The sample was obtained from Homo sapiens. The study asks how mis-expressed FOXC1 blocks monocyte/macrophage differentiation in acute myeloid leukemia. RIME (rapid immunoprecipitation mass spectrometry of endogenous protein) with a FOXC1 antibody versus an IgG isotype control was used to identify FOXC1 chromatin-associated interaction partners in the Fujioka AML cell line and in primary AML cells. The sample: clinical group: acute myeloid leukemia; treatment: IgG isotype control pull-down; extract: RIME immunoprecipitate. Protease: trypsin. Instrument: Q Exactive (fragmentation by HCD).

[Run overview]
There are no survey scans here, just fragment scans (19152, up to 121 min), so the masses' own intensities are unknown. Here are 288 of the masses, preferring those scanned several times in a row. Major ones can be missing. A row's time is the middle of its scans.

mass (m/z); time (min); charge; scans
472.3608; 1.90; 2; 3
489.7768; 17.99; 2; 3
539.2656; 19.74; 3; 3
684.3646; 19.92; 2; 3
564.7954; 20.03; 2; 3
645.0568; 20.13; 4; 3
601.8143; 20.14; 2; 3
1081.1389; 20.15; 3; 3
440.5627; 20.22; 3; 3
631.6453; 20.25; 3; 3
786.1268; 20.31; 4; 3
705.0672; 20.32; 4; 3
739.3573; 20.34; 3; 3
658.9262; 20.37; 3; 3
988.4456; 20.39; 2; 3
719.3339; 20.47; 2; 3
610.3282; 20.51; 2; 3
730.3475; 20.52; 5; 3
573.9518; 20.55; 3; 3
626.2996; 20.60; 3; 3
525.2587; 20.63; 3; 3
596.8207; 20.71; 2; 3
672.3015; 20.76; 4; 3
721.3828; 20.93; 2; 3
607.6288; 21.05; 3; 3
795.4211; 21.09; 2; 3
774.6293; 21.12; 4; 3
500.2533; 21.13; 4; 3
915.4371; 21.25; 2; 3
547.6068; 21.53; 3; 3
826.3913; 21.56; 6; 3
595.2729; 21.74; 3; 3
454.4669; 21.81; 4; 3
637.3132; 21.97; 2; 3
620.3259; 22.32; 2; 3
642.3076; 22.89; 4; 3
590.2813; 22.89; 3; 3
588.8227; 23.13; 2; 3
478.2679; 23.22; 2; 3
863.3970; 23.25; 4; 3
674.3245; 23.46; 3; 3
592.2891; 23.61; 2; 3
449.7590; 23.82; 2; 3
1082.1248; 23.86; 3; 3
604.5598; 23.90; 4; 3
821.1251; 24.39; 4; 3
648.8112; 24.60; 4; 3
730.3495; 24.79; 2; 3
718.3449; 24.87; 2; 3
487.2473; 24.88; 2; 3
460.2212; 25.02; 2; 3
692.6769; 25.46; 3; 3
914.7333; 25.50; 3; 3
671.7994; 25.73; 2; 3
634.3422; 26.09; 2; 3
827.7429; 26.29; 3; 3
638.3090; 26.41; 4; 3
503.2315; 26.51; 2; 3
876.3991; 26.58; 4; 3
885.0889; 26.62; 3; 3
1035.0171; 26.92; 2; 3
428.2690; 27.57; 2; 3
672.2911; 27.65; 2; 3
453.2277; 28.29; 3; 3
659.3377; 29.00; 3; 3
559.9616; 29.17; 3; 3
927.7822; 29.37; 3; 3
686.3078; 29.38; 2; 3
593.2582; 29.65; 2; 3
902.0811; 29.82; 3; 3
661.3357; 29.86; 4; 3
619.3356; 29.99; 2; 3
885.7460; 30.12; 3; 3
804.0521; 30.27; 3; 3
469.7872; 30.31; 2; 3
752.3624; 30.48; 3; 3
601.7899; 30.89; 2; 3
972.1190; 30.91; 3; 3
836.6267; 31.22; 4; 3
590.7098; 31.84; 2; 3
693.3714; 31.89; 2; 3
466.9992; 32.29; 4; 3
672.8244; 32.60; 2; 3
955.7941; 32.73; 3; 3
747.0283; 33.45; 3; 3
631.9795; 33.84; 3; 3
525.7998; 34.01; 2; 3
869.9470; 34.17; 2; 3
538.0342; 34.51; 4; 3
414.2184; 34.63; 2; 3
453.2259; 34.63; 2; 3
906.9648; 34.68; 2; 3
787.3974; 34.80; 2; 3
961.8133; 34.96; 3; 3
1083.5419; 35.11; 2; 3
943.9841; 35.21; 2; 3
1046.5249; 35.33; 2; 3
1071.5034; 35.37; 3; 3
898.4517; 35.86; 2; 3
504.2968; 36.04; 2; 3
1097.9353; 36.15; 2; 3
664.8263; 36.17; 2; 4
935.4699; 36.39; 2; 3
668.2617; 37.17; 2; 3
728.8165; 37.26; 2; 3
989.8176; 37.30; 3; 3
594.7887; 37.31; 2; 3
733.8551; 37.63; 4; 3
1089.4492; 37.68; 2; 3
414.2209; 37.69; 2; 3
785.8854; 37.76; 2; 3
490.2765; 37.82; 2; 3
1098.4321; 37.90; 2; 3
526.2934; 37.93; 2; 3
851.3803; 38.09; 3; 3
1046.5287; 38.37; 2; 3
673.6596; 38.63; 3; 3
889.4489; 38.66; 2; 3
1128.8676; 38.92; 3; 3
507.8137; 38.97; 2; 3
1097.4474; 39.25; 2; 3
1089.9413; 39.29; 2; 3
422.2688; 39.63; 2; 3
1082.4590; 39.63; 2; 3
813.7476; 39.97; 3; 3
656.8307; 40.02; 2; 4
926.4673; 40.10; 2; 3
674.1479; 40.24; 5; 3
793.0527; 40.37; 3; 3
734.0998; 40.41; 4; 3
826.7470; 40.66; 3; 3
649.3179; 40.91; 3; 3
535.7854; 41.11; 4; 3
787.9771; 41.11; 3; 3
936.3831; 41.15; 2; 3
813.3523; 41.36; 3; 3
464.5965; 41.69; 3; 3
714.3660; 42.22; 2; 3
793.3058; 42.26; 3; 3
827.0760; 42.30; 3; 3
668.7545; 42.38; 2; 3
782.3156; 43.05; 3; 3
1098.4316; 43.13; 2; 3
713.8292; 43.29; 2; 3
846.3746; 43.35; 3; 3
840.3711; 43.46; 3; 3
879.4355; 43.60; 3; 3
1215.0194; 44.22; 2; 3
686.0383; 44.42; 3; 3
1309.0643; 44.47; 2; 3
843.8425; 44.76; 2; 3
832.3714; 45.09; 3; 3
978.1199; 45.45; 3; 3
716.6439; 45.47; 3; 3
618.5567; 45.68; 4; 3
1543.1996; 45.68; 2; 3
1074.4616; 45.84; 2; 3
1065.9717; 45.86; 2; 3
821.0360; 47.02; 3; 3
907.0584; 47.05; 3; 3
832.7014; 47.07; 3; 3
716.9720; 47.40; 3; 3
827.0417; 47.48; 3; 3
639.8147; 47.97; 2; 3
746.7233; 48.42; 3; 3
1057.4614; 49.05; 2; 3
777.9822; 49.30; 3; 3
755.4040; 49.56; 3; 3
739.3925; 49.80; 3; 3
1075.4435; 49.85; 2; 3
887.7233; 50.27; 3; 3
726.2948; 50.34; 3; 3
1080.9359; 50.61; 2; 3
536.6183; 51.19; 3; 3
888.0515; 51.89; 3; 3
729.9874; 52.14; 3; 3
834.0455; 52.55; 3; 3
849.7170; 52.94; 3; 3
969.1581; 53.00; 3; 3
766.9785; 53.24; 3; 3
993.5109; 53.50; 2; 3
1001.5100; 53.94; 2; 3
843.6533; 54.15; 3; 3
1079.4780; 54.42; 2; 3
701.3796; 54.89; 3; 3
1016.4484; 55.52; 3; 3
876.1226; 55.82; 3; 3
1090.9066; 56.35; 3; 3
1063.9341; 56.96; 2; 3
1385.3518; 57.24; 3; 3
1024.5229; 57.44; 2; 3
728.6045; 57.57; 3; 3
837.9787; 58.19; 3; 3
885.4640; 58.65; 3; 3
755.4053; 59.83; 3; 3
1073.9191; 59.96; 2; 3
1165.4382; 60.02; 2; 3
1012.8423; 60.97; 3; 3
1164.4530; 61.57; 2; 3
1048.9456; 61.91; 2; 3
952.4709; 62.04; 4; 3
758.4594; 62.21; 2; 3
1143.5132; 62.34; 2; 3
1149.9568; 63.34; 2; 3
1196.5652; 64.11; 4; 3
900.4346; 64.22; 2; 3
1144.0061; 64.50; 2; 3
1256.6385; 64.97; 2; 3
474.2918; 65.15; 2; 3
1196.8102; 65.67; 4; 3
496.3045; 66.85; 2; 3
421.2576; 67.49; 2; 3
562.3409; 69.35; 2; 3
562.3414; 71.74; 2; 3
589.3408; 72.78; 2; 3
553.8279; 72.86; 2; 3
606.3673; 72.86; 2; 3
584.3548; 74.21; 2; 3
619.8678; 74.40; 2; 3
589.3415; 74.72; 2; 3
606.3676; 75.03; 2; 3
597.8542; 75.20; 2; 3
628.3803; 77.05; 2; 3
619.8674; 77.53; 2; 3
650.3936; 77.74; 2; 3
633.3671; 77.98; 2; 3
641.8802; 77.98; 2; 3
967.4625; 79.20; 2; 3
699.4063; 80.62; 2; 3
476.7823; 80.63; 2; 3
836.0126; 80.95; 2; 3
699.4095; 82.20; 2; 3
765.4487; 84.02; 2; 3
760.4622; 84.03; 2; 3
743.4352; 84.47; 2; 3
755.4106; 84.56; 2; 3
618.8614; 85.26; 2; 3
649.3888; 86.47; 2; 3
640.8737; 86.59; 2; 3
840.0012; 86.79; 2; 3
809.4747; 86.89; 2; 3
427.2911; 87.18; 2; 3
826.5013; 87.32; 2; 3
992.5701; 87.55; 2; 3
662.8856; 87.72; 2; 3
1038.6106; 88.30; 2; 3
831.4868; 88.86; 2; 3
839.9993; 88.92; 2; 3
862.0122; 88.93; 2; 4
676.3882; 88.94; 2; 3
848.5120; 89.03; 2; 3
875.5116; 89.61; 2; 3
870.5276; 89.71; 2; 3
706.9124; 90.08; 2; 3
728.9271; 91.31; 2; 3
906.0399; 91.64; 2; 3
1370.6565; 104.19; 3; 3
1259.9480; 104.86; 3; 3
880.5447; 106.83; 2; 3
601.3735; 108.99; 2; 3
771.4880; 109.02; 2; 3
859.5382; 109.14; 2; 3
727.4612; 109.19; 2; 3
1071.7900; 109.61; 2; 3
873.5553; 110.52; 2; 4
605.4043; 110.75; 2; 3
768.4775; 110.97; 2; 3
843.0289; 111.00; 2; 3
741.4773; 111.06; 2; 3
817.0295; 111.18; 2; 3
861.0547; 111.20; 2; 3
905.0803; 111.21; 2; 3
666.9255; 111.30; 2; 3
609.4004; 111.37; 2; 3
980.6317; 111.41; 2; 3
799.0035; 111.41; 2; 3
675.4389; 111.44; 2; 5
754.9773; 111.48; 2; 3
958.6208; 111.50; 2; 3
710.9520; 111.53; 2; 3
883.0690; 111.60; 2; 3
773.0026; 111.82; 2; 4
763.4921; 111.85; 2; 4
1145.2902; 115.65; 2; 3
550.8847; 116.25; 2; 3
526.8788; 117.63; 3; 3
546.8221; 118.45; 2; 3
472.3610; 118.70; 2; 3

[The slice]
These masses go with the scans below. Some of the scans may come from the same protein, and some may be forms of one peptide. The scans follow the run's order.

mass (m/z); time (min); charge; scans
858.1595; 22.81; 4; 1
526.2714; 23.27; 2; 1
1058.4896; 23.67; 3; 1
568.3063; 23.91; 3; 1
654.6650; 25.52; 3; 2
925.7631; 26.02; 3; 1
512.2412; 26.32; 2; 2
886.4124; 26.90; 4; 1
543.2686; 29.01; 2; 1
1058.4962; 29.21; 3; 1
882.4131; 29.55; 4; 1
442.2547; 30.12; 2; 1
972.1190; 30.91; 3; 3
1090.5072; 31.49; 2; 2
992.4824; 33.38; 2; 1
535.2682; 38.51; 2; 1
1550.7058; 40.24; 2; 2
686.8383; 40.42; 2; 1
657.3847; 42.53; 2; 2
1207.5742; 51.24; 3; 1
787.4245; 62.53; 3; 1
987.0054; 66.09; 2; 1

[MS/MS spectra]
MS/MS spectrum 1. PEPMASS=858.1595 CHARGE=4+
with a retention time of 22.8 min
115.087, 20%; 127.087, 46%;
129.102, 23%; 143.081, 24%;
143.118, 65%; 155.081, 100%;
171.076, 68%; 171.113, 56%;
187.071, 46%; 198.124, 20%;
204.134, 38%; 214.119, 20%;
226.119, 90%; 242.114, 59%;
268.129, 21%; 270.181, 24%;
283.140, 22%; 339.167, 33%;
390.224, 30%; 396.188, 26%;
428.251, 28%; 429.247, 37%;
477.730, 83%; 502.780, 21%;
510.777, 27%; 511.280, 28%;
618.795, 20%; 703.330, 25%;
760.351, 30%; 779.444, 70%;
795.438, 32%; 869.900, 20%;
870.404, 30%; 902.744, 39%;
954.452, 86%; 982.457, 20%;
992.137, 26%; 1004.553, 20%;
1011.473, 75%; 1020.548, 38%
Likeliest peptide: GLVGEP(+15.99)GPAGSKGESGNKGEPGSAGPQGPPGPSGEEGK
Estimated confidence: very weak, 15%
Not ruled out: GLVGEPGPAGSKGESGNKGEP(+15.99)GSAGPQGPPGPSGEEGK, very weak, 15%
From: Collagen alpha-2(I) chain (COL1A2, P08123), if the peptide is right
Fragment matches (best match): 226.119 [int(GPA)]; 954.452 [y10]; 477.730 [y10²⁺]; 1011.473 [y11]; 143.118 [a2]; 242.114 [int(PGS)]; 171.113 [b2]; 204.134 [y2]; 339.167 [int(P(+15.99)GPA)]; 760.351 [y8]; 396.188 [int(P(+15.99)GPAG)]; 992.137 [y33³⁺]; 703.330 [y7]; 270.181 [b3]; 129.102 [y1-H2O]; 283.140 [int(GPQ)]; 268.129 [int(P(+15.99)GP)]; 618.795 [y13²⁺]

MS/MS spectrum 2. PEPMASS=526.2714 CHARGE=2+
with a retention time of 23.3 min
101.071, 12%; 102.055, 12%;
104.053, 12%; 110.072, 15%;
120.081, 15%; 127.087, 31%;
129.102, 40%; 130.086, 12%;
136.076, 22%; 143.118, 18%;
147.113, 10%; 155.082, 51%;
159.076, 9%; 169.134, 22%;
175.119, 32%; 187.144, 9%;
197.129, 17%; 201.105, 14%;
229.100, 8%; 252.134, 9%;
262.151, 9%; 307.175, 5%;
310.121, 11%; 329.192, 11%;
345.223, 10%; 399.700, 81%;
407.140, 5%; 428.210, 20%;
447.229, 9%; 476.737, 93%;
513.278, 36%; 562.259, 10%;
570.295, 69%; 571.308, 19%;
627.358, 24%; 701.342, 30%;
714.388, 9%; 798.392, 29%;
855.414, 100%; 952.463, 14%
Likeliest peptide: VPGPMGPSGPR
Estimated confidence: very strong, 99%
From: Collagen alpha-1(I) chain (COL1A1, P02452)
Fragment matches: 855.414 [y9]; 476.737 [y10²⁺]; 399.700 [y8²⁺]; 570.295 [y6]; 155.082 [int(PG)]; 513.278 [y5]; 175.119 [y1]; 127.087 [int(PG-CO)]; 701.342 [y7]; 798.392 [y8]; 169.134 [a2]; 428.210 [y9²⁺]; 197.129 [b2]; 952.463 [y10]; 201.105 [int(PM-CO)]; 104.053 [Imm-M]; 329.192 [y3]; 252.134 [int(PGP)]; 229.100 [int(PM)]

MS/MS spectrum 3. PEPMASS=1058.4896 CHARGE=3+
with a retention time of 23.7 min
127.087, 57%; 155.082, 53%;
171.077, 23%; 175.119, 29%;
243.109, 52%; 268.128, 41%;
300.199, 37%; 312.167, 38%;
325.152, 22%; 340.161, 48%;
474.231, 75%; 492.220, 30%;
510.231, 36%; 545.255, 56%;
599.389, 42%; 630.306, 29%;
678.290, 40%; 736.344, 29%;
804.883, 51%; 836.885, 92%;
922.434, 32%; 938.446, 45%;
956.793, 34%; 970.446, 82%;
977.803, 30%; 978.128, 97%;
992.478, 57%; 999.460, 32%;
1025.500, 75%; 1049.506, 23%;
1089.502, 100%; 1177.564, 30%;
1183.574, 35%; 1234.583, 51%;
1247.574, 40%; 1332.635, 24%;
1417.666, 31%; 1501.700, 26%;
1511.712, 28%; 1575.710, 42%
Likeliest peptide: GGAGPP(+15.99)GPEGGKGAAGPP(+15.99)GP(+15.99)P(+15.99)GAAGTP(+15.99)GLQGM(+15.99)P(+15.99)GER
Estimated confidence: very weak, 35%
From: Collagen alpha-1(III) chain (COL3A1, P02461), if the peptide is right
Fragment matches: 1089.502 [y10]; 836.885 [y17²⁺]; 970.446 [y20²⁺]; 474.231 [y4]; 1025.500 [y10-CH4SO]; 127.087 [int(GP-CO)]; 545.255 [y10²⁺]; 155.082 [int(GP)]; 243.109 [b4]; 804.883 [y17-CH4SO²⁺]; 1234.583 [b16]; 340.161 [b5]; 938.446 [y20-CH4SO²⁺]; 268.128 [int(GPP(+15.99))]; 1247.574 [y12]; 678.290 [y6]; 312.167 [a5]; 510.231 [b7]; 1183.574 [y12-CH4SO]; 1417.666 [y31²⁺]; 1177.564 [b15]; 492.220 [b7-H2O]; 175.119 [y1]; 1501.700 [b19]; 1332.635 [y29²⁺]; 171.077 [int(P(+15.99)G)]; 325.152 [int(GPP(+15.99)G)]

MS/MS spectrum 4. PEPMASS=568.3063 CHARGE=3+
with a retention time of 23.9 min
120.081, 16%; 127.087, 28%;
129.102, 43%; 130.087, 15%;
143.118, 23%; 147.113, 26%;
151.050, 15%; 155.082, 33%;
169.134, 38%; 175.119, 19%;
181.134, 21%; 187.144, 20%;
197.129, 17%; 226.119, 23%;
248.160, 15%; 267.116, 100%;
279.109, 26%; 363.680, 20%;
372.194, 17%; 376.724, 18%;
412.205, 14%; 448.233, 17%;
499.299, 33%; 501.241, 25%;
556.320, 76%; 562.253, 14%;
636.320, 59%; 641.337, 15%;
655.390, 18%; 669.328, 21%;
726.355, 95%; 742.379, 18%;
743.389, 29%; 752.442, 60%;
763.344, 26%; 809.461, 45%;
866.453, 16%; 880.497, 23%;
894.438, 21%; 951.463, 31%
Likeliest peptide: RGETGPAGPAGPVGPVGAR
Estimated confidence: very strong, 99%
From: Collagen alpha-1(I) chain (COL1A1, P02452)
Fragment matches: 726.355 [b8]; 556.320 [y6]; 752.442 [y8]; 809.461 [y9]; 169.134 [int(PV-CO)]; 499.299 [y5]; 155.082 [int(GP)]; 951.463 [b11]; 127.087 [int(GP-CO)]; 501.241 [b5]; 226.119 [int(GPA)]; 880.497 [y10]; 669.328 [b7]; 894.438 [b10]; 363.680 [b8²⁺]; 175.119 [y1]; 376.724 [y8²⁺]; 655.390 [y7]; 197.129 [int(PV)]; 866.453 [a10]; 641.337 [a7]; 412.205 [b9²⁺]

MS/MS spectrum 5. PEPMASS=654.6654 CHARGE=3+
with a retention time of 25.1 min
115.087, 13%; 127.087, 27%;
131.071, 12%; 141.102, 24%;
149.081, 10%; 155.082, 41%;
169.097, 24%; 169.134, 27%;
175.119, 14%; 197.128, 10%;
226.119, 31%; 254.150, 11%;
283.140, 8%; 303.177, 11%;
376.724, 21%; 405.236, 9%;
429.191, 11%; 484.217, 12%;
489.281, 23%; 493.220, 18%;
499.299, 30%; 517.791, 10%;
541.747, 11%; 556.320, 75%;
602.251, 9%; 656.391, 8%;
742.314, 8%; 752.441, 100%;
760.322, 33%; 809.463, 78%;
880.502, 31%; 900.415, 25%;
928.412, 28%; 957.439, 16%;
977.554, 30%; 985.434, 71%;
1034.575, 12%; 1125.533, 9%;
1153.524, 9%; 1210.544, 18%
Compared with scan 4, the neutral mass is about 259.08 Da heavier. The peaks in common include scan 4's y1, y5, y6, y8, y8²⁺, y9 and y10. Shifted by that mass, divided by the ion's charge: scan 4's b5 to 760.322 (b8 here), b7 to 928.412 (b10 here), b8 to 985.434 (b11 here), b8²⁺ to 493.220 (b11²⁺ here), b9²⁺ to 541.747 (b12²⁺ here).
Likeliest peptide: SGDRGETGPAGPAGPVGPVGAR
Estimated confidence: very strong, 99%
From: Collagen alpha-1(I) chain (COL1A1, P02452)
Fragment matches: 752.441 [y8]; 809.463 [y9]; 556.320 [y6]; 985.434 [b11]; 155.082 [int(GP)]; 760.322 [b8]; 226.119 [int(GPA)]; 880.502 [y10]; 977.554 [y11]; 499.299 [y5]; 928.412 [b10]; 169.134 [int(PV-CO)]; 127.087 [int(GP-CO)]; 900.415 [a10]; 141.102 [int(PA-CO)]; 169.097 [int(PA)]; 489.281 [y11²⁺]; 376.724 [y8²⁺]; 1210.544 [b14]; 493.220 [b11²⁺]; 957.439 [a11]; 175.119 [y1]; 1034.575 [y12]; 484.217 [b11-H2O²⁺]; 303.177 [y3]; 541.747 [b12²⁺]; 254.150 [int(GPV)]; 429.191 [b9²⁺]; 197.128 [int(PV)]; 517.791 [y12²⁺]; 602.251 [b6]; 405.236 [y9²⁺]; 1125.533 [a13]; 1153.524 [b13]; 742.314 [b8-H2O]; 283.140 [int(GPAG)]

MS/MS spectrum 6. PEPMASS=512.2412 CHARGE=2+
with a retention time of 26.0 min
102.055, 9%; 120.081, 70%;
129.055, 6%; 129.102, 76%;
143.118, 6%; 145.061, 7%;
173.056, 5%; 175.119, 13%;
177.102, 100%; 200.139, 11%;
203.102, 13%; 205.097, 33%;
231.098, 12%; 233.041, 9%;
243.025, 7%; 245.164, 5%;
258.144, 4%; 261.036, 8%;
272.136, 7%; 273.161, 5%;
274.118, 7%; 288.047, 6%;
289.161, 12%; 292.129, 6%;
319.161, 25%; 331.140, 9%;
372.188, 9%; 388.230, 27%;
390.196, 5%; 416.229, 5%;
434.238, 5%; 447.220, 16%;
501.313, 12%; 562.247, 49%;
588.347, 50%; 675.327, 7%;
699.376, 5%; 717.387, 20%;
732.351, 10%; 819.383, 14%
Likeliest peptide: GFSGLDGAKGD
Estimated confidence: very strong, 99%
From: Collagen alpha-1(I) chain (COL1A1, P02452)
Fragment matches: 177.102 [a2]; 120.081 [Imm-F]; 562.247 [y6]; 205.097 [b2]; 319.161 [y3]; 447.220 [y5]; 819.383 [y9]; 200.139 [int(AK)]; 732.351 [y8]; 372.188 [y4-H2O]; 331.140 [b4-H2O]; 675.327 [y7]; 274.118 [b3-H2O]; 145.061 [int(SG)]; 292.129 [b3]; 173.056 [y2-H2O]; 390.196 [y4]; 258.144 [int(SGL)]

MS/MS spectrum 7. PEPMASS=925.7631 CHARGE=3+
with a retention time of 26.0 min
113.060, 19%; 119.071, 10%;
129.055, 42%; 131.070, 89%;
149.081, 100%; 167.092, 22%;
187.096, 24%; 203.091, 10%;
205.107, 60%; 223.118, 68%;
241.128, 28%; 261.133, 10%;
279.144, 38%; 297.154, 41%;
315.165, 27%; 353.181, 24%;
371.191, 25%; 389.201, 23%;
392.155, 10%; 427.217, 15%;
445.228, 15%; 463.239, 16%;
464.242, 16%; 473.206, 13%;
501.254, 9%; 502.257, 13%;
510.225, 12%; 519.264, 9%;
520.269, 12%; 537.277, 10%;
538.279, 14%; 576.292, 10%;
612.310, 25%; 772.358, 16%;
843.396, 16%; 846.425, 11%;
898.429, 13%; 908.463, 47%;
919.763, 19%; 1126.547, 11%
Likeliest peptide: QGPSGASGERGPP(+15.99)GPM(+15.99)GPP(+15.99)GLAGPP(+15.99)GESGR
Estimated confidence: very weak, 10%
Not ruled out: QGPSGASGERGPP(+15.99)GP(+15.99)MGPP(+15.99)GLAGPP(+15.99)GESGR, very weak, 5%; QGPSGASGERGP(+15.99)P(+15.99)GPMGPP(+15.99)GLAGPP(+15.99)GESGR, very weak, 5%; QGP(+15.99)SGASGERGPP(+15.99)GPMGPP(+15.99)GLAGPP(+15.99)GESGR, very weak, 5%
From: Collagen alpha-1(I) chain (COL1A1, P02452), if the peptide is right
Fragment matches (best match): 612.310 [y13²⁺]; 919.763 [precursor-H2O³⁺]; 843.396 [y9]; 772.358 [y8]; 1126.547 [y12]

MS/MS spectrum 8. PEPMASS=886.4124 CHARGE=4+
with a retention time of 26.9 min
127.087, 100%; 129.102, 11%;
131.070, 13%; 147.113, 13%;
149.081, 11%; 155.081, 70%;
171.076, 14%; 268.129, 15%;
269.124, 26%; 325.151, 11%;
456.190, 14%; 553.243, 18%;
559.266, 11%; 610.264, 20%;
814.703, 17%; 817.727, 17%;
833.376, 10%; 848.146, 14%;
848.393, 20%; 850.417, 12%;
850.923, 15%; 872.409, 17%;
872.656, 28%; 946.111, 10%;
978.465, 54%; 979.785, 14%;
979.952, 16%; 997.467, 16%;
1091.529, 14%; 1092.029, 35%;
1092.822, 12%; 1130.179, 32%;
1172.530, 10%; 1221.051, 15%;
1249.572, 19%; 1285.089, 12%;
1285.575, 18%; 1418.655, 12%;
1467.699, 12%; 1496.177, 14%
Likeliest peptide: GPP(+15.99)GPMGPPGLAGPP(+15.99)GESGREGAP(+15.99)GAEGSP(+15.99)GRDGSP(+15.99)GAK
Estimated confidence: very weak, 35%
From: Collagen alpha-1(I) chain (COL1A1, P02452), if the peptide is right
Fragment matches: 127.087 [a2]; 155.081 [b2]; 978.465 [y32³⁺]; 1130.179 [y37³⁺]; 610.264 [b7]; 1249.572 [y27²⁺]; 1285.575 [b29²⁺]; 553.243 [b6]; 997.467 [y33³⁺]; 1221.051 [y26²⁺]; 268.129 [b3]; 456.190 [int(P(+15.99)GPMG)]; 171.076 [int(P(+15.99)G)]; 147.113 [y1]; 1418.655 [y31²⁺]; 1285.089 [y28²⁺]; 559.266 [y12²⁺]; 325.151 [b4]; 129.102 [y1-H2O]; 833.376 [y27³⁺]; 946.111 [y31³⁺]; 1172.530 [y25²⁺]

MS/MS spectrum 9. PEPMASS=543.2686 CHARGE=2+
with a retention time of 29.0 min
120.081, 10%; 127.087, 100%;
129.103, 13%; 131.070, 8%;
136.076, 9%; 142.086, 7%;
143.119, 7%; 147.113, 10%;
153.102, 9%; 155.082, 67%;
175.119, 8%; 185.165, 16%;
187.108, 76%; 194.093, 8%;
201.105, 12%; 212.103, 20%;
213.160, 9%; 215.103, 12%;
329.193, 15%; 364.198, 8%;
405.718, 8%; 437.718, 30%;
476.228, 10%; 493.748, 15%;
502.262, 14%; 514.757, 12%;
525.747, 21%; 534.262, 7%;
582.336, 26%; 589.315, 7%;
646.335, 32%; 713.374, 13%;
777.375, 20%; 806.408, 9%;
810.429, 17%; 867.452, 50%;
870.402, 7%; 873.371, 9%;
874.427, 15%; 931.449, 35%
Likeliest peptide: GPGPMGLM(+15.99)GPR
Estimated confidence: very strong, 98%
From: Collagen alpha-2(I) chain (COL1A2, P08123)
Fragment matches: 127.087 [a2]; 155.082 [b2]; 867.452 [y9-CH4SO]; 931.449 [y9]; 646.335 [y6]; 437.718 [y8²⁺]; 582.336 [y6-CH4SO]; 777.375 [y7]; 212.103 [b3]; 810.429 [y8-CH4SO]; 329.193 [y3]; 874.427 [y8]; 713.374 [y7-CH4SO]; 514.757 [y10²⁺]; 476.228 [y4]; 194.093 [b3-H2O]; 175.119 [y1]; 405.718 [y8-CH4SO²⁺]; 534.262 [precursor-H2O²⁺]; 589.315 [y5]

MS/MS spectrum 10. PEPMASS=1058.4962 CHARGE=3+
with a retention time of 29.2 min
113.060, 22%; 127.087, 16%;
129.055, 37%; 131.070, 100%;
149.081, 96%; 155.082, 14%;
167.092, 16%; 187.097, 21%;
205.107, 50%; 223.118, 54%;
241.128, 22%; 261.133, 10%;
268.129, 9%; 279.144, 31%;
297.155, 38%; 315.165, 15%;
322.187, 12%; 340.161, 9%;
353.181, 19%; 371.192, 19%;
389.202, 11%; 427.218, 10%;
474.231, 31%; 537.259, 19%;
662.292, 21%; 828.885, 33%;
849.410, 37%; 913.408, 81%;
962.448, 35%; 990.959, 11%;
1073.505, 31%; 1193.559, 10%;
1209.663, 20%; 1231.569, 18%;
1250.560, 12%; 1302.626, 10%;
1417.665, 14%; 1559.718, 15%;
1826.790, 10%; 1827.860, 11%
Likeliest peptide: GGAGPP(+15.99)GP(+15.99)EGGKGAAGPP(+15.99)GP(+15.99)P(+15.99)GAAGTP(+15.99)GLQGMP(+15.99)GER
Estimated confidence: very weak, 30%
From: Collagen alpha-1(III) chain (COL3A1, P02461), if the peptide is right
Fragment matches: 297.155 [int(AAGP)]; 962.448 [y20²⁺]; 828.885 [y17²⁺]; 474.231 [y4]; 1073.505 [y10]; 662.292 [y6]; 537.259 [y10²⁺]; 1231.569 [y12]; 1417.665 [y31²⁺]; 990.959 [y21²⁺]; 1193.559 [b15]; 340.161 [b5]; 268.129 [int(GPP(+15.99))]

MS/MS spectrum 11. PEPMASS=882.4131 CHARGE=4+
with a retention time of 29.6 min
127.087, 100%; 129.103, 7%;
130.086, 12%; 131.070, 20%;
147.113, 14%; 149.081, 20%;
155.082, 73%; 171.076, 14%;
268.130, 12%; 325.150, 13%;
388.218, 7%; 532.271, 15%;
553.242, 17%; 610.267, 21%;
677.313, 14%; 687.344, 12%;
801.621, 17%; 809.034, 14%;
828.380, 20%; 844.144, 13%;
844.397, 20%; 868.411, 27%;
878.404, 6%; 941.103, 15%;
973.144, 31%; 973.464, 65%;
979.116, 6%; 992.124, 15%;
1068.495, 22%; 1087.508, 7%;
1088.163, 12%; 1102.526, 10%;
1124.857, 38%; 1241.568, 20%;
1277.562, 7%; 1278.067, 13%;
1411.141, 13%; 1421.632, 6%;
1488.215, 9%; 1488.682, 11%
Likeliest peptide: GPP(+15.99)GPMGPPGLAGPPGESGREGAP(+15.99)GAEGSP(+15.99)GRDGSP(+15.99)GAK
Estimated confidence: very weak, 35%
From: Collagen alpha-1(I) chain (COL1A1, P02452), if the peptide is right
Fragment matches: 127.087 [a2]; 155.082 [b2]; 973.464 [y10]; 1124.857 [y37³⁺]; 973.144 [y32³⁺]; 1068.495 [b24-NH3²⁺]; 610.267 [b7]; 1241.568 [y27²⁺]; 553.242 [b6]; 992.124 [y33³⁺]; 532.271 [y6]; 171.076 [int(P(+15.99)G)]; 147.113 [y1]; 809.034 [y26³⁺]; 325.150 [b4]; 1278.067 [b29²⁺+i]; 268.130 [b3]; 130.086 [y1-NH3]; 1102.526 [b13]; 1087.508 [y23²⁺]; 388.218 [y4]; 129.103 [y1-H2O]; 1277.562 [b29²⁺]

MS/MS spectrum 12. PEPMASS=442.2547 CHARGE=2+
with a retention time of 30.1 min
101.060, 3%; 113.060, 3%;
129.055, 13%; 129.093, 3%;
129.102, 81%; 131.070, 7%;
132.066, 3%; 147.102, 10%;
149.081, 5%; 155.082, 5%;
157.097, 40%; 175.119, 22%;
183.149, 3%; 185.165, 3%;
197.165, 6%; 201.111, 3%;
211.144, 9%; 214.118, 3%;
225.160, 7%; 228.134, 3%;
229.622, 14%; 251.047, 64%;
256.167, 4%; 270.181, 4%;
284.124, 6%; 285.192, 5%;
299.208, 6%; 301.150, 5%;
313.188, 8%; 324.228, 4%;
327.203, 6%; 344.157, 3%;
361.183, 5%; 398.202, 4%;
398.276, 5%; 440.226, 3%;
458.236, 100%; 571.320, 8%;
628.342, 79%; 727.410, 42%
Likeliest peptide: GVVGLPGQ(+0.98)R
Estimated confidence: strong, 95%
From: Collagen alpha-1(I) chain (COL1A1, P02452)
Fragment matches: 458.236 [y4]; 129.102 [a2]; 628.342 [y6]; 727.410 [y7]; 157.097 [b2]; 175.119 [y1]; 229.622 [y4²⁺]; 211.144 [int(LP)]; 313.188 [b4]; 571.320 [y5]; 284.124 [int(PGQ(+0.98))]; 361.183 [y3]; 285.192 [a4]; 155.082 [int(PG)]; 256.167 [b3]; 270.181 [int(VGL)]; 183.149 [int(LP-CO)]; 344.157 [y3-NH3]; 440.226 [y4-H2O]

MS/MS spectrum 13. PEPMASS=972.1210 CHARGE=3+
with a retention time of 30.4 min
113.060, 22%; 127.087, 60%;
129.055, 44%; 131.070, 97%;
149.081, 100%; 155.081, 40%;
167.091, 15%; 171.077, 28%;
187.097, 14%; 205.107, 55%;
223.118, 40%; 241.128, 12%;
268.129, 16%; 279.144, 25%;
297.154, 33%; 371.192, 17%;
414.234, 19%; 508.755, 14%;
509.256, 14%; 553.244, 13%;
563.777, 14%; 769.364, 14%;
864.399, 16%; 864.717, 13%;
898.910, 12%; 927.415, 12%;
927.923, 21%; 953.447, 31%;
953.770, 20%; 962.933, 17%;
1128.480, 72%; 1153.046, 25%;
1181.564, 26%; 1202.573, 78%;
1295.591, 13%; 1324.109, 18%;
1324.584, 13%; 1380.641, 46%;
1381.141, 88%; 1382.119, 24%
Likeliest peptide: GPP(+15.99)GPMGPP(+15.99)GLAGPP(+15.99)GESGREGAP(+15.99)GAEGSPGR
Estimated confidence: very weak, 20%
Not ruled out: GPP(+15.99)GPMGPP(+15.99)GLAGPP(+15.99)GESGREGAPGAEGSP(+15.99)GR, very weak, 20%
From: Collagen alpha-1(I) chain (COL1A1, P02452), if the peptide is right
Fragment matches (best match): 1381.141 [y30²⁺+i]; 127.087 [a2]; 1380.641 [y30²⁺]; 155.081 [b2]; 953.447 [y11-H2O]; 1181.564 [y26²⁺]; 1153.046 [y25²⁺]; 927.923 [y20²⁺+i]; 1324.109 [y29²⁺]; 962.933 [y21²⁺]; 268.129 [b3]; 553.244 [b6]; 1295.591 [y28²⁺]; 927.415 [y20²⁺]; 898.910 [y19²⁺]

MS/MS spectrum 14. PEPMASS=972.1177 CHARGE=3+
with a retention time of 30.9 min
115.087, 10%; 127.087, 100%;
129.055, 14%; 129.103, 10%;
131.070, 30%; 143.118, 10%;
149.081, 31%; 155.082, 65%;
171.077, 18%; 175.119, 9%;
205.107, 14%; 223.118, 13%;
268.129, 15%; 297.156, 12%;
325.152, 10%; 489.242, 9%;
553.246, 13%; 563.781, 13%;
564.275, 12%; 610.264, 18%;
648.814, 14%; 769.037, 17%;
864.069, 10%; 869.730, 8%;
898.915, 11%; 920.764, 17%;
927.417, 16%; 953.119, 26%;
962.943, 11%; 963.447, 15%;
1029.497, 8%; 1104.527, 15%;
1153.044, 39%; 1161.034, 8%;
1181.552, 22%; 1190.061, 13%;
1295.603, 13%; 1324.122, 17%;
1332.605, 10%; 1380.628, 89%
Likeliest peptide: GPP(+15.99)GPMGPP(+15.99)GLAGP(+15.99)PGESGREGAPGAEGSP(+15.99)GR
Estimated confidence: weak, 40%
From: Collagen alpha-1(I) chain (COL1A1, P02452), if the peptide is right
Fragment matches: 127.087 [a2]; 1380.628 [y30²⁺]; 155.082 [b2]; 1153.044 [y25²⁺]; 1181.552 [y26²⁺]; 171.077 [int(P(+15.99)G)]; 610.264 [b7]; 920.764 [y30³⁺]; 1324.122 [y29²⁺]; 927.417 [y20²⁺]; 268.129 [b3]; 963.447 [b21-H2O²⁺]; 1104.527 [y24²⁺]; 1295.603 [y28²⁺]; 553.246 [b6]; 297.156 [a4]; 962.943 [y21²⁺]; 898.915 [y19²⁺]; 325.152 [b4]; 489.242 [y5]; 175.119 [y1]

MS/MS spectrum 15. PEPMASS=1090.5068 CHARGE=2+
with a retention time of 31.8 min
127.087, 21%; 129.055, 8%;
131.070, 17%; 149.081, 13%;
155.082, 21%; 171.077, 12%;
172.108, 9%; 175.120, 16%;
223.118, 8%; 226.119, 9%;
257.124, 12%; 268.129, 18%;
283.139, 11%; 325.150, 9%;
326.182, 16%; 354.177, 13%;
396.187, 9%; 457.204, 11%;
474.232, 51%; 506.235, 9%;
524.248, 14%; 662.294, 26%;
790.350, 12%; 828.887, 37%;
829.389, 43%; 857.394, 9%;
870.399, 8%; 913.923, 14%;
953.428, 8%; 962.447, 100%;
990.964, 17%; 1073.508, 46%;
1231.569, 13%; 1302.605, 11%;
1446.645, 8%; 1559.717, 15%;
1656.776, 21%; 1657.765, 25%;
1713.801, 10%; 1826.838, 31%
Likeliest peptide: GAAGPP(+15.99)GP(+15.99)P(+15.99)GAAGTP(+15.99)GLQGMP(+15.99)GER
Estimated confidence: moderate, 75%
From: Collagen alpha-1(III) chain (COL3A1, P02461), if the peptide is right
Fragment matches: 962.447 [y20²⁺]; 474.232 [y4]; 1073.508 [y10]; 829.389 [y17²⁺+i]; 828.887 [y17²⁺]; 1826.838 [y19]; 662.294 [y6]; 127.087 [int(GP-CO)]; 1656.776 [y17]; 155.082 [int(GP)]; 268.129 [int(GPP(+15.99))]; 990.964 [y21²⁺]; 175.120 [y1]; 326.182 [a5]; 524.248 [b7]; 913.923 [y19²⁺]; 1231.569 [y12]; 354.177 [b5]; 171.077 [int(P(+15.99)G)]; 257.124 [b4]; 790.350 [y7]; 1302.605 [y13]; 457.204 [y4-NH3]; 1713.801 [y18]; 325.150 [int(GPP(+15.99)G)]; 172.108 [a3]; 506.235 [b7-H2O]; 226.119 [int(AGP)]; 857.394 [y18²⁺]

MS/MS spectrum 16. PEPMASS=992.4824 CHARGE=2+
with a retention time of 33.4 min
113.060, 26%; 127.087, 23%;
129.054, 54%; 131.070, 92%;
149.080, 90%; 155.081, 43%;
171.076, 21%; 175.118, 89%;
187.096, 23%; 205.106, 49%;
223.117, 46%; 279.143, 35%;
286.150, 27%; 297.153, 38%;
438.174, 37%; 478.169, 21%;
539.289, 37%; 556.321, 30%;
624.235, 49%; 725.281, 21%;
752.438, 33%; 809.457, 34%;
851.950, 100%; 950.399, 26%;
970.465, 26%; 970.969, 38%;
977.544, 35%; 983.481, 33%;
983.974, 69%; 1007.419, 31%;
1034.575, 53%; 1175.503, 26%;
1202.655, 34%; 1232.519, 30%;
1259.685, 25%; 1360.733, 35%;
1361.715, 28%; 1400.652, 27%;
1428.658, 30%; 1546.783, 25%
Against scan 5, this peptide measures about 21.98 Da heavier. Shared peaks include scan 5's y1, y6, y8, y9, y11 and y12. Shifted by that mass: that scan's b6 to 624.235, b10 to 950.399, b11 to 1007.419, b13 to 1175.503, b14 to 1232.519.
Likeliest peptide: SGDRGETGPAGPAGPVGPVGAR, carrying a sodium ion in place of a proton (+21.982 Da) at an undetermined site
Estimated confidence: strong, 90%
From: Collagen alpha-1(I) chain (COL1A1, P02452)
Fragment matches: 851.950 [y19²⁺]; 175.118 [y1]; 983.974 [precursor-NH3²⁺]; 1034.575 [y12]; 624.235 [b6]; 155.081 [int(GP)]; 297.153 [int(AGPA)]; 438.174 [b4]; 539.289 [y6-NH3]; 977.544 [y11]; 1360.733 [y16]; 1202.655 [y14]; 809.457 [y9]; 983.481 [precursor-H2O²⁺]; 752.438 [y8]; 1007.419 [b11]; 1428.658 [b16]; 556.321 [y6]; 1232.519 [b14]; 1400.652 [a16]; 286.150 [y3-NH3]; 1175.503 [b13]; 950.399 [b10]; 1259.685 [y15]; 1546.783 [y18]; 127.087 [int(GP-CO)]; 725.281 [b7]; 478.169 [b5-NH3]

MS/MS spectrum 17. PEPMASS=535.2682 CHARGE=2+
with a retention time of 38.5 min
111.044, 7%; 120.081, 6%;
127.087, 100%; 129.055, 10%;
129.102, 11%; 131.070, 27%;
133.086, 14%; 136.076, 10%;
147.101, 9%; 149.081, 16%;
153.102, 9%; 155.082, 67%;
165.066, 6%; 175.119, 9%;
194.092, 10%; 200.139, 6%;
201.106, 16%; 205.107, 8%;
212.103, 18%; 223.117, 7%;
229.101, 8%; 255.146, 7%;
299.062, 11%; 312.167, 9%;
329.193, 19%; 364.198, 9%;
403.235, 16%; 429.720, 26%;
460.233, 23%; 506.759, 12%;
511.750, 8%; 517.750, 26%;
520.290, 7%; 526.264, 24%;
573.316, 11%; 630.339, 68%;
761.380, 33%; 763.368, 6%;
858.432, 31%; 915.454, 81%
Relative to scan 9, the neutral mass is about 16.00 Da lighter. Recurring here: that scan's b2, b3, y1 and y3. Shifted by that mass: scan 9's y4 to 460.233, y5 to 573.316, y6 to 630.339, y7 to 761.380, y8 to 858.432.
Likeliest peptide: GPGPMGLMGPR
Estimated confidence: very strong, 99%
From: Collagen alpha-2(I) chain (COL1A2, P08123)
Fragment matches: 127.087 [a2]; 915.454 [y9]; 630.339 [y6]; 155.082 [b2]; 761.380 [y7]; 858.432 [y8]; 429.720 [y8²⁺]; 526.264 [precursor-H2O²⁺]; 460.233 [y4]; 329.193 [y3]; 212.103 [b3]; 201.106 [int(PM-CO)]; 506.759 [y10²⁺]; 573.316 [y5]; 194.092 [b3-H2O]; 312.167 [y3-NH3]; 175.119 [y1]; 229.101 [int(PM)]; 255.146 [y2-NH3]

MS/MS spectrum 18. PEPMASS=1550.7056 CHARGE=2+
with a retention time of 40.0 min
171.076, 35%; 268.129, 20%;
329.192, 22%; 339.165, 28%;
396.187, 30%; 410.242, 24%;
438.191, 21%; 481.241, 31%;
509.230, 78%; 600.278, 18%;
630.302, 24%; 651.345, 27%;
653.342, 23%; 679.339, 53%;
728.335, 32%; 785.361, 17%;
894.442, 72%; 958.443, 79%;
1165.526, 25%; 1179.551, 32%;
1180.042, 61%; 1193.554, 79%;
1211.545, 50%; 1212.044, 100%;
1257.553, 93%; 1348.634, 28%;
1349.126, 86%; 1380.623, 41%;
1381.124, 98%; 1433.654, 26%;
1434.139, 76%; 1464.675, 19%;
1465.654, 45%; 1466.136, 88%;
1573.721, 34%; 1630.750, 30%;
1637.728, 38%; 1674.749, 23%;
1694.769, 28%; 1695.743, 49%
Likeliest peptide: GLP(+15.99)GPP(+15.99)GAP(+15.99)GPQGFQGPPGEP(+15.99)GEP(+15.99)GASGP(+15.99)MGPR
Estimated confidence: very weak, 35%
From: Collagen alpha-1(I) chain (COL1A1, P02452), if the peptide is right
Fragment matches: 1212.044 [y25²⁺+i]; 1381.124 [y29²⁺+i]; 1257.553 [y13]; 958.443 [y10]; 679.339 [b8]; 1211.545 [y25²⁺]; 1465.654 [y31²⁺]; 1380.623 [y29²⁺]; 1637.728 [y17]; 396.187 [int(P(+15.99)GPQ)]; 339.165 [int(PP(+15.99)GA)]; 1694.769 [y18]; 651.345 [a8]; 630.302 [y6]; 329.192 [y3]; 268.129 [int(P(+15.99)GP)]; 600.278 [int(P(+15.99)GPQGF)]

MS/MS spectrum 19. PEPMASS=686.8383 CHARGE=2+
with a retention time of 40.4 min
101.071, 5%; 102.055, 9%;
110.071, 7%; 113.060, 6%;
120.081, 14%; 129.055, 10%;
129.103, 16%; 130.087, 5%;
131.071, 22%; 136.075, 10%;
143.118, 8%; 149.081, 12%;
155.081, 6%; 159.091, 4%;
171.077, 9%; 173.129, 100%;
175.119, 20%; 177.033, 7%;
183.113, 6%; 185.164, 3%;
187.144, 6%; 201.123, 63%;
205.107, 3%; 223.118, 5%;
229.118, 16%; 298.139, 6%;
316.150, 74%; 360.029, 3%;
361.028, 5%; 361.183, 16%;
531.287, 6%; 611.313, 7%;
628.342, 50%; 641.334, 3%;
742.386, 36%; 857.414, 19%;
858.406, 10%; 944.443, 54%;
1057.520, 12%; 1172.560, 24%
Likeliest peptide: SLDLSDNPGLGER
Estimated confidence: very strong, 99%
From: Monocyte differentiation antigen CD14 (CD14, P08571)
Fragment matches: 173.129 [a2]; 316.150 [b3]; 201.123 [b2]; 944.443 [y9]; 628.342 [y6]; 742.386 [y7]; 1172.560 [y11]; 175.119 [y1]; 857.414 [y8]; 361.183 [y3]; 229.118 [int(LD)]; 1057.520 [y10]; 102.055 [Imm-E]; 611.313 [y6-NH3]; 531.287 [y5]; 298.139 [b3-H2O]; 155.081 [int(PG)]; 183.113 [b2-H2O]

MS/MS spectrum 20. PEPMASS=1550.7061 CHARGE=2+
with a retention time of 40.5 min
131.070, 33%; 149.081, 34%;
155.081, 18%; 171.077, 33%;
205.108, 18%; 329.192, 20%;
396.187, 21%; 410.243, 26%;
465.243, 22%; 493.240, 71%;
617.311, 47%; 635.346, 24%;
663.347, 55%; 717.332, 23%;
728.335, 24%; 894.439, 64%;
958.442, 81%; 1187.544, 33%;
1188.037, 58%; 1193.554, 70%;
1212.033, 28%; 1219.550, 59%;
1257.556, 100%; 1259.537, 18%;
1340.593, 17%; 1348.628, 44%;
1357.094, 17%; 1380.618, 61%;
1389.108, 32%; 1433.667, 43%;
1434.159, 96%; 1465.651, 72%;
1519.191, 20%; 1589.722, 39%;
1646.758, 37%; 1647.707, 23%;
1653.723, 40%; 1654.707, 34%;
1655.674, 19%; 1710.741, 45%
Likeliest peptide: GLP(+15.99)GPPGAP(+15.99)GPQGFQGPP(+15.99)GEP(+15.99)GEP(+15.99)GASGPM(+15.99)GPR
Estimated confidence: very weak, 20%
Not ruled out: GLP(+15.99)GPPGAP(+15.99)GPQGFQGPP(+15.99)GEP(+15.99)GEP(+15.99)GASGP(+15.99)MGPR, very weak, 15%
From: Collagen alpha-1(I) chain (COL1A1, P02452), if the peptide is right
Fragment matches (best match): 1257.556 [y13]; 958.442 [y10]; 1465.651 [y31²⁺]; 493.240 [int(P(+15.99)GPPGA)]; 1193.554 [y13-CH4SO]; 894.439 [y10-CH4SO]; 1380.618 [y29²⁺]; 1219.550 [y25²⁺]; 1188.037 [y25-CH4SO²⁺+i]; 663.347 [b8]; 1710.741 [y18]; 1348.628 [y29-CH4SO²⁺]; 1653.723 [y17]; 1589.722 [y17-CH4SO]; 1187.544 [y25-CH4SO²⁺]; 717.332 [y7]; 396.187 [int(P(+15.99)GPQ)]; 329.192 [y3]

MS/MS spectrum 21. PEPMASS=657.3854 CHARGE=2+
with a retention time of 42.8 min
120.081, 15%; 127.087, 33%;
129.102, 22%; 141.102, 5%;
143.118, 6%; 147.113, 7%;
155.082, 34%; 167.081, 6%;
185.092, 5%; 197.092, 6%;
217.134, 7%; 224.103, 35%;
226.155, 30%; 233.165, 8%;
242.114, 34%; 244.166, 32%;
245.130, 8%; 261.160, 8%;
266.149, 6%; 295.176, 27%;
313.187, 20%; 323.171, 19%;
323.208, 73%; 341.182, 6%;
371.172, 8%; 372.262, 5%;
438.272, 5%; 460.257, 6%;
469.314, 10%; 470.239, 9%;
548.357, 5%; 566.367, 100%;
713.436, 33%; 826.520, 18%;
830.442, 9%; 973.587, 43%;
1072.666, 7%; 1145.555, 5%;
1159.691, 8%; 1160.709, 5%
Likeliest peptide: GPSVFLFPPKPK
Estimated confidence: moderate, 75%
Not ruled out: GPSVFIFPPKPK, very weak, 25%
From: Immunoglobulin gamma-1 heavy chain (P0DOX5) (or a close relative)
Fragment matches (best match): 566.367 [y5]; 323.208 [int(PPK)]; 973.587 [y8]; 224.103 [b3-H2O]; 155.082 [b2]; 242.114 [b3]; 713.436 [y6]; 127.087 [a2]; 244.166 [y2]; 226.155 [y2-H2O]; 129.102 [y1-H2O]; 313.187 [a4]; 323.171 [b4-H2O]; 826.520 [y7]; 120.081 [Imm-F]; 469.314 [y4]; 470.239 [b5-H2O]; 245.130 [int(FP)]; 1159.691 [y10]; 261.160 [int(FL)]; 233.165 [int(FL-CO)]; 147.113 [y1]; 217.134 [int(FP-CO)]; 1072.666 [y9]; 341.182 [b4]; 167.081 [int(PS-H2O)]; 185.092 [int(PS)]; 372.262 [y3]

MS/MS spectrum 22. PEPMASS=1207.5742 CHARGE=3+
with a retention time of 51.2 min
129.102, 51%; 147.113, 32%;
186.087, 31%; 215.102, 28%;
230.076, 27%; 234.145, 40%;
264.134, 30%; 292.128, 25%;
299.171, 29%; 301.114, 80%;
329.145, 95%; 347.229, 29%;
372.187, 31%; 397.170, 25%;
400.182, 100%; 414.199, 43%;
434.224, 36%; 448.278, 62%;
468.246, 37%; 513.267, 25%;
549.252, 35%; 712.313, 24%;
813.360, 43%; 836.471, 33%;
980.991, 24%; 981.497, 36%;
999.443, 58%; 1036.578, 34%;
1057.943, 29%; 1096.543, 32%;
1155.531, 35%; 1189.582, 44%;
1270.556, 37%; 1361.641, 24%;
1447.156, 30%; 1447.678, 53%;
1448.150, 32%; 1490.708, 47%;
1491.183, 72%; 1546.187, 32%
Likeliest peptide: VDNALQSGNSQESVTEQ(+0.98)DSKDSTYSLSSTLTLSK
Estimated confidence: weak, 50%
Not ruled out: VDNALQSGNSQ(+0.98)ESVTEQDSKDSTYSLSSTLTLSK, very weak, 10%; VDNALQSGN(+0.98)SQESVTEQDSKDSTYSLSSTLTLSK, very weak, 5%
From: Immunoglobulin kappa light chain (P0DOX7) (or a close relative), if the peptide is right
Fragment matches (best match): 400.182 [b4]; 329.145 [b3]; 301.114 [int(DNA)]; 448.278 [y4]; 129.102 [y1-H2O]; 1490.708 [y28²⁺]; 1189.582 [y22²⁺]; 414.199 [int(DNAL)]; 234.145 [y2]; 1036.578 [y10]; 836.471 [y8]; 147.113 [y1]; 186.087 [int(NA)]; 372.187 [a4]; 347.229 [y3]; 299.171 [int(NAL)]; 215.102 [b2]; 230.076 [int(DN)]; 513.267 [b5]; 1361.641 [y25²⁺]

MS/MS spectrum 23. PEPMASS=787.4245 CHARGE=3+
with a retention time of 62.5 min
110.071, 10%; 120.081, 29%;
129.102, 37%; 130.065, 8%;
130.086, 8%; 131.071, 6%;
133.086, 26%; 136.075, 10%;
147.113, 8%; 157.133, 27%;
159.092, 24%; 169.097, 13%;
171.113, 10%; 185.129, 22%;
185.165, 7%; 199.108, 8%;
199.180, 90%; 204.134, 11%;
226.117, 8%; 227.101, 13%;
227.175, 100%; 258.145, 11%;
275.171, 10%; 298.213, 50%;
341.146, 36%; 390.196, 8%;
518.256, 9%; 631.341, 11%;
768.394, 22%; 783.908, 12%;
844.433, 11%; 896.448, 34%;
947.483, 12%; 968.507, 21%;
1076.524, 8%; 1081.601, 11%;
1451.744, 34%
Likeliest peptide: LLALGTPENPSWLSLHLQDQK
Estimated confidence: very strong, 99%
From: Sex hormone-binding globulin (SHBG, P04278)
Fragment matches: 227.175 [b2]; 199.180 [a2]; 298.213 [b3]; 129.102 [y1-H2O]; 341.146 [int(PEN)]; 896.448 [y15²⁺]; 1451.744 [y12]; 157.133 [int(LA-CO)]; 159.092 [Imm-W]; 768.394 [y6]; 185.129 [int(LA)]; 968.507 [y8]; 227.101 [int(PE)]; 631.341 [y5]; 258.145 [y2-NH3]; 1081.601 [y9]; 110.071 [Imm-H]; 275.171 [y2]; 171.113 [int(LG)]; 518.256 [y4]; 147.113 [y1]; 390.196 [y3]; 130.086 [y1-NH3]; 199.108 [int(TP)]

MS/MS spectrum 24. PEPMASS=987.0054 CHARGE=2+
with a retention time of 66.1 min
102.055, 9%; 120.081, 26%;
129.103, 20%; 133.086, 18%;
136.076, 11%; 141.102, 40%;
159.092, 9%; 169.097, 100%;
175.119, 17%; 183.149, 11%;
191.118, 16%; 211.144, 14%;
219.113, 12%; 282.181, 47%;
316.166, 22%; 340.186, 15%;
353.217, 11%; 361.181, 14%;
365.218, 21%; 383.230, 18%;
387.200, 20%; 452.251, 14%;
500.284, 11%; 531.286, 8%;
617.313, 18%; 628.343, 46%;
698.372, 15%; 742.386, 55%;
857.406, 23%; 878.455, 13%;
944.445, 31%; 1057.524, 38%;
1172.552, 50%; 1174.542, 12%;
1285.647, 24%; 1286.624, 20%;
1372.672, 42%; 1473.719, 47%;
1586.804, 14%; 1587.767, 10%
Relative to scan 19, this peptide measures about 600.33 Da heavier. Recurring here: scan 19's y3, y5, y6, y7, y8, y9, y10 and y11.
Likeliest peptide: AFPALTSLDLSDNPGLGER
Estimated confidence: very strong, 99%
From: Monocyte differentiation antigen CD14 (CD14, P08571)
Fragment matches: 169.097 [int(PA)]; 742.386 [y7]; 1172.552 [y11]; 1473.719 [y14]; 282.181 [int(PAL)]; 628.343 [y6]; 1372.672 [y13]; 141.102 [int(PA-CO)]; 1057.524 [y10]; 944.445 [y9]; 120.081 [Imm-F]; 1285.647 [y12]; 857.406 [y8]; 316.166 [b3]; 387.200 [b4]; 383.230 [int(PALT)]; 175.119 [y1]; 191.118 [a2]; 1586.804 [y15]; 361.181 [y3]; 219.113 [b2]; 500.284 [b5]; 102.055 [Imm-E]; 531.286 [y5]

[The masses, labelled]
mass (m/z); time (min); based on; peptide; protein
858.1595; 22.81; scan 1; GLVGEP(+15.99)GPAGSKGESGNKGEPGSAGPQGPPGPSGEEGK (only a guess); COL1A2, if the peptide is right
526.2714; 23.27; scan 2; VPGPMGPSGPR; COL1A1
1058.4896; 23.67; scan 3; GGAGPP(+15.99)GPEGGKGAAGPP(+15.99)GP(+15.99)P(+15.99)GAAGTP(+15.99)GLQGM(+15.99)P(+15.99)GER (only a guess); COL3A1, if the peptide is right
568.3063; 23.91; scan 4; RGETGPAGPAGPVGPVGAR; COL1A1
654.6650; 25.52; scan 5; SGDRGETGPAGPAGPVGPVGAR; COL1A1
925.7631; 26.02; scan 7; QGPSGASGERGPP(+15.99)GPM(+15.99)GPP(+15.99)GLAGPP(+15.99)GESGR (only a guess); COL1A1, if the peptide is right
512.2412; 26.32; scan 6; GFSGLDGAKGD; COL1A1
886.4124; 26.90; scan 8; GPP(+15.99)GPMGPPGLAGPP(+15.99)GESGREGAP(+15.99)GAEGSP(+15.99)GRDGSP(+15.99)GAK (only a guess); COL1A1, if the peptide is right
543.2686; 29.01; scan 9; GPGPMGLM(+15.99)GPR; COL1A2
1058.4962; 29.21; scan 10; GGAGPP(+15.99)GP(+15.99)EGGKGAAGPP(+15.99)GP(+15.99)P(+15.99)GAAGTP(+15.99)GLQGMP(+15.99)GER (only a guess); COL3A1, if the peptide is right
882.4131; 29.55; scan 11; GPP(+15.99)GPMGPPGLAGPPGESGREGAP(+15.99)GAEGSP(+15.99)GRDGSP(+15.99)GAK (only a guess); COL1A1, if the peptide is right
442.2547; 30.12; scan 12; GVVGLPGQ(+0.98)R; COL1A1
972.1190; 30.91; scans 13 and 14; GPP(+15.99)GPMGPP(+15.99)GLAGP(+15.99)PGESGREGAPGAEGSP(+15.99)GR (only a guess); COL1A1, if the peptide is right
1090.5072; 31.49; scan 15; GAAGPP(+15.99)GP(+15.99)P(+15.99)GAAGTP(+15.99)GLQGMP(+15.99)GER (uncertain); COL3A1, if the peptide is right
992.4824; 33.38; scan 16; SGDRGETGPAGPAGPVGPVGAR with a sodium ion in place of a proton (+21.982 Da) (unlocalised); COL1A1
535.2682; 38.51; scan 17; GPGPMGLMGPR; COL1A2
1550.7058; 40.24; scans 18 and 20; GLP(+15.99)GPP(+15.99)GAP(+15.99)GPQGFQGPPGEP(+15.99)GEP(+15.99)GASGP(+15.99)MGPR (only a guess); COL1A1, if the peptide is right
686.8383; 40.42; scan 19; SLDLSDNPGLGER; CD14
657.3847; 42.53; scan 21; GPSVFLFPPKPK (I or L uncertain); Immunoglobulin gamma-1 heavy chain (P0DOX5) (or a close relative)
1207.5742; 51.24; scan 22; VDNALQSGNSQESVTEQ(+0.98)DSKDSTYSLSSTLTLSK (uncertain); Immunoglobulin kappa light chain (P0DOX7) (or a close relative), if the peptide is right
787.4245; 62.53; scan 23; LLALGTPENPSWLSLHLQDQK; SHBG
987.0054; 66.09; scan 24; AFPALTSLDLSDNPGLGER; CD14

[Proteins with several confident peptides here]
- Scans 2, 4, 5, 6, 12 and 16: 5 peptides of Collagen alpha-1(I) chain (COL1A1, P02452). These scans cover residues 177-187, 269-279, 959-967 and 1063-1084 of its 1464 residues. Scans 7, 8, 11, 13, 14, 18 and 20 may belong here too.
- Scans 19 and 24: 2 peptides of Monocyte differentiation antigen CD14 (CD14, P08571). These scans cover residues 192-210 of its 375 residues.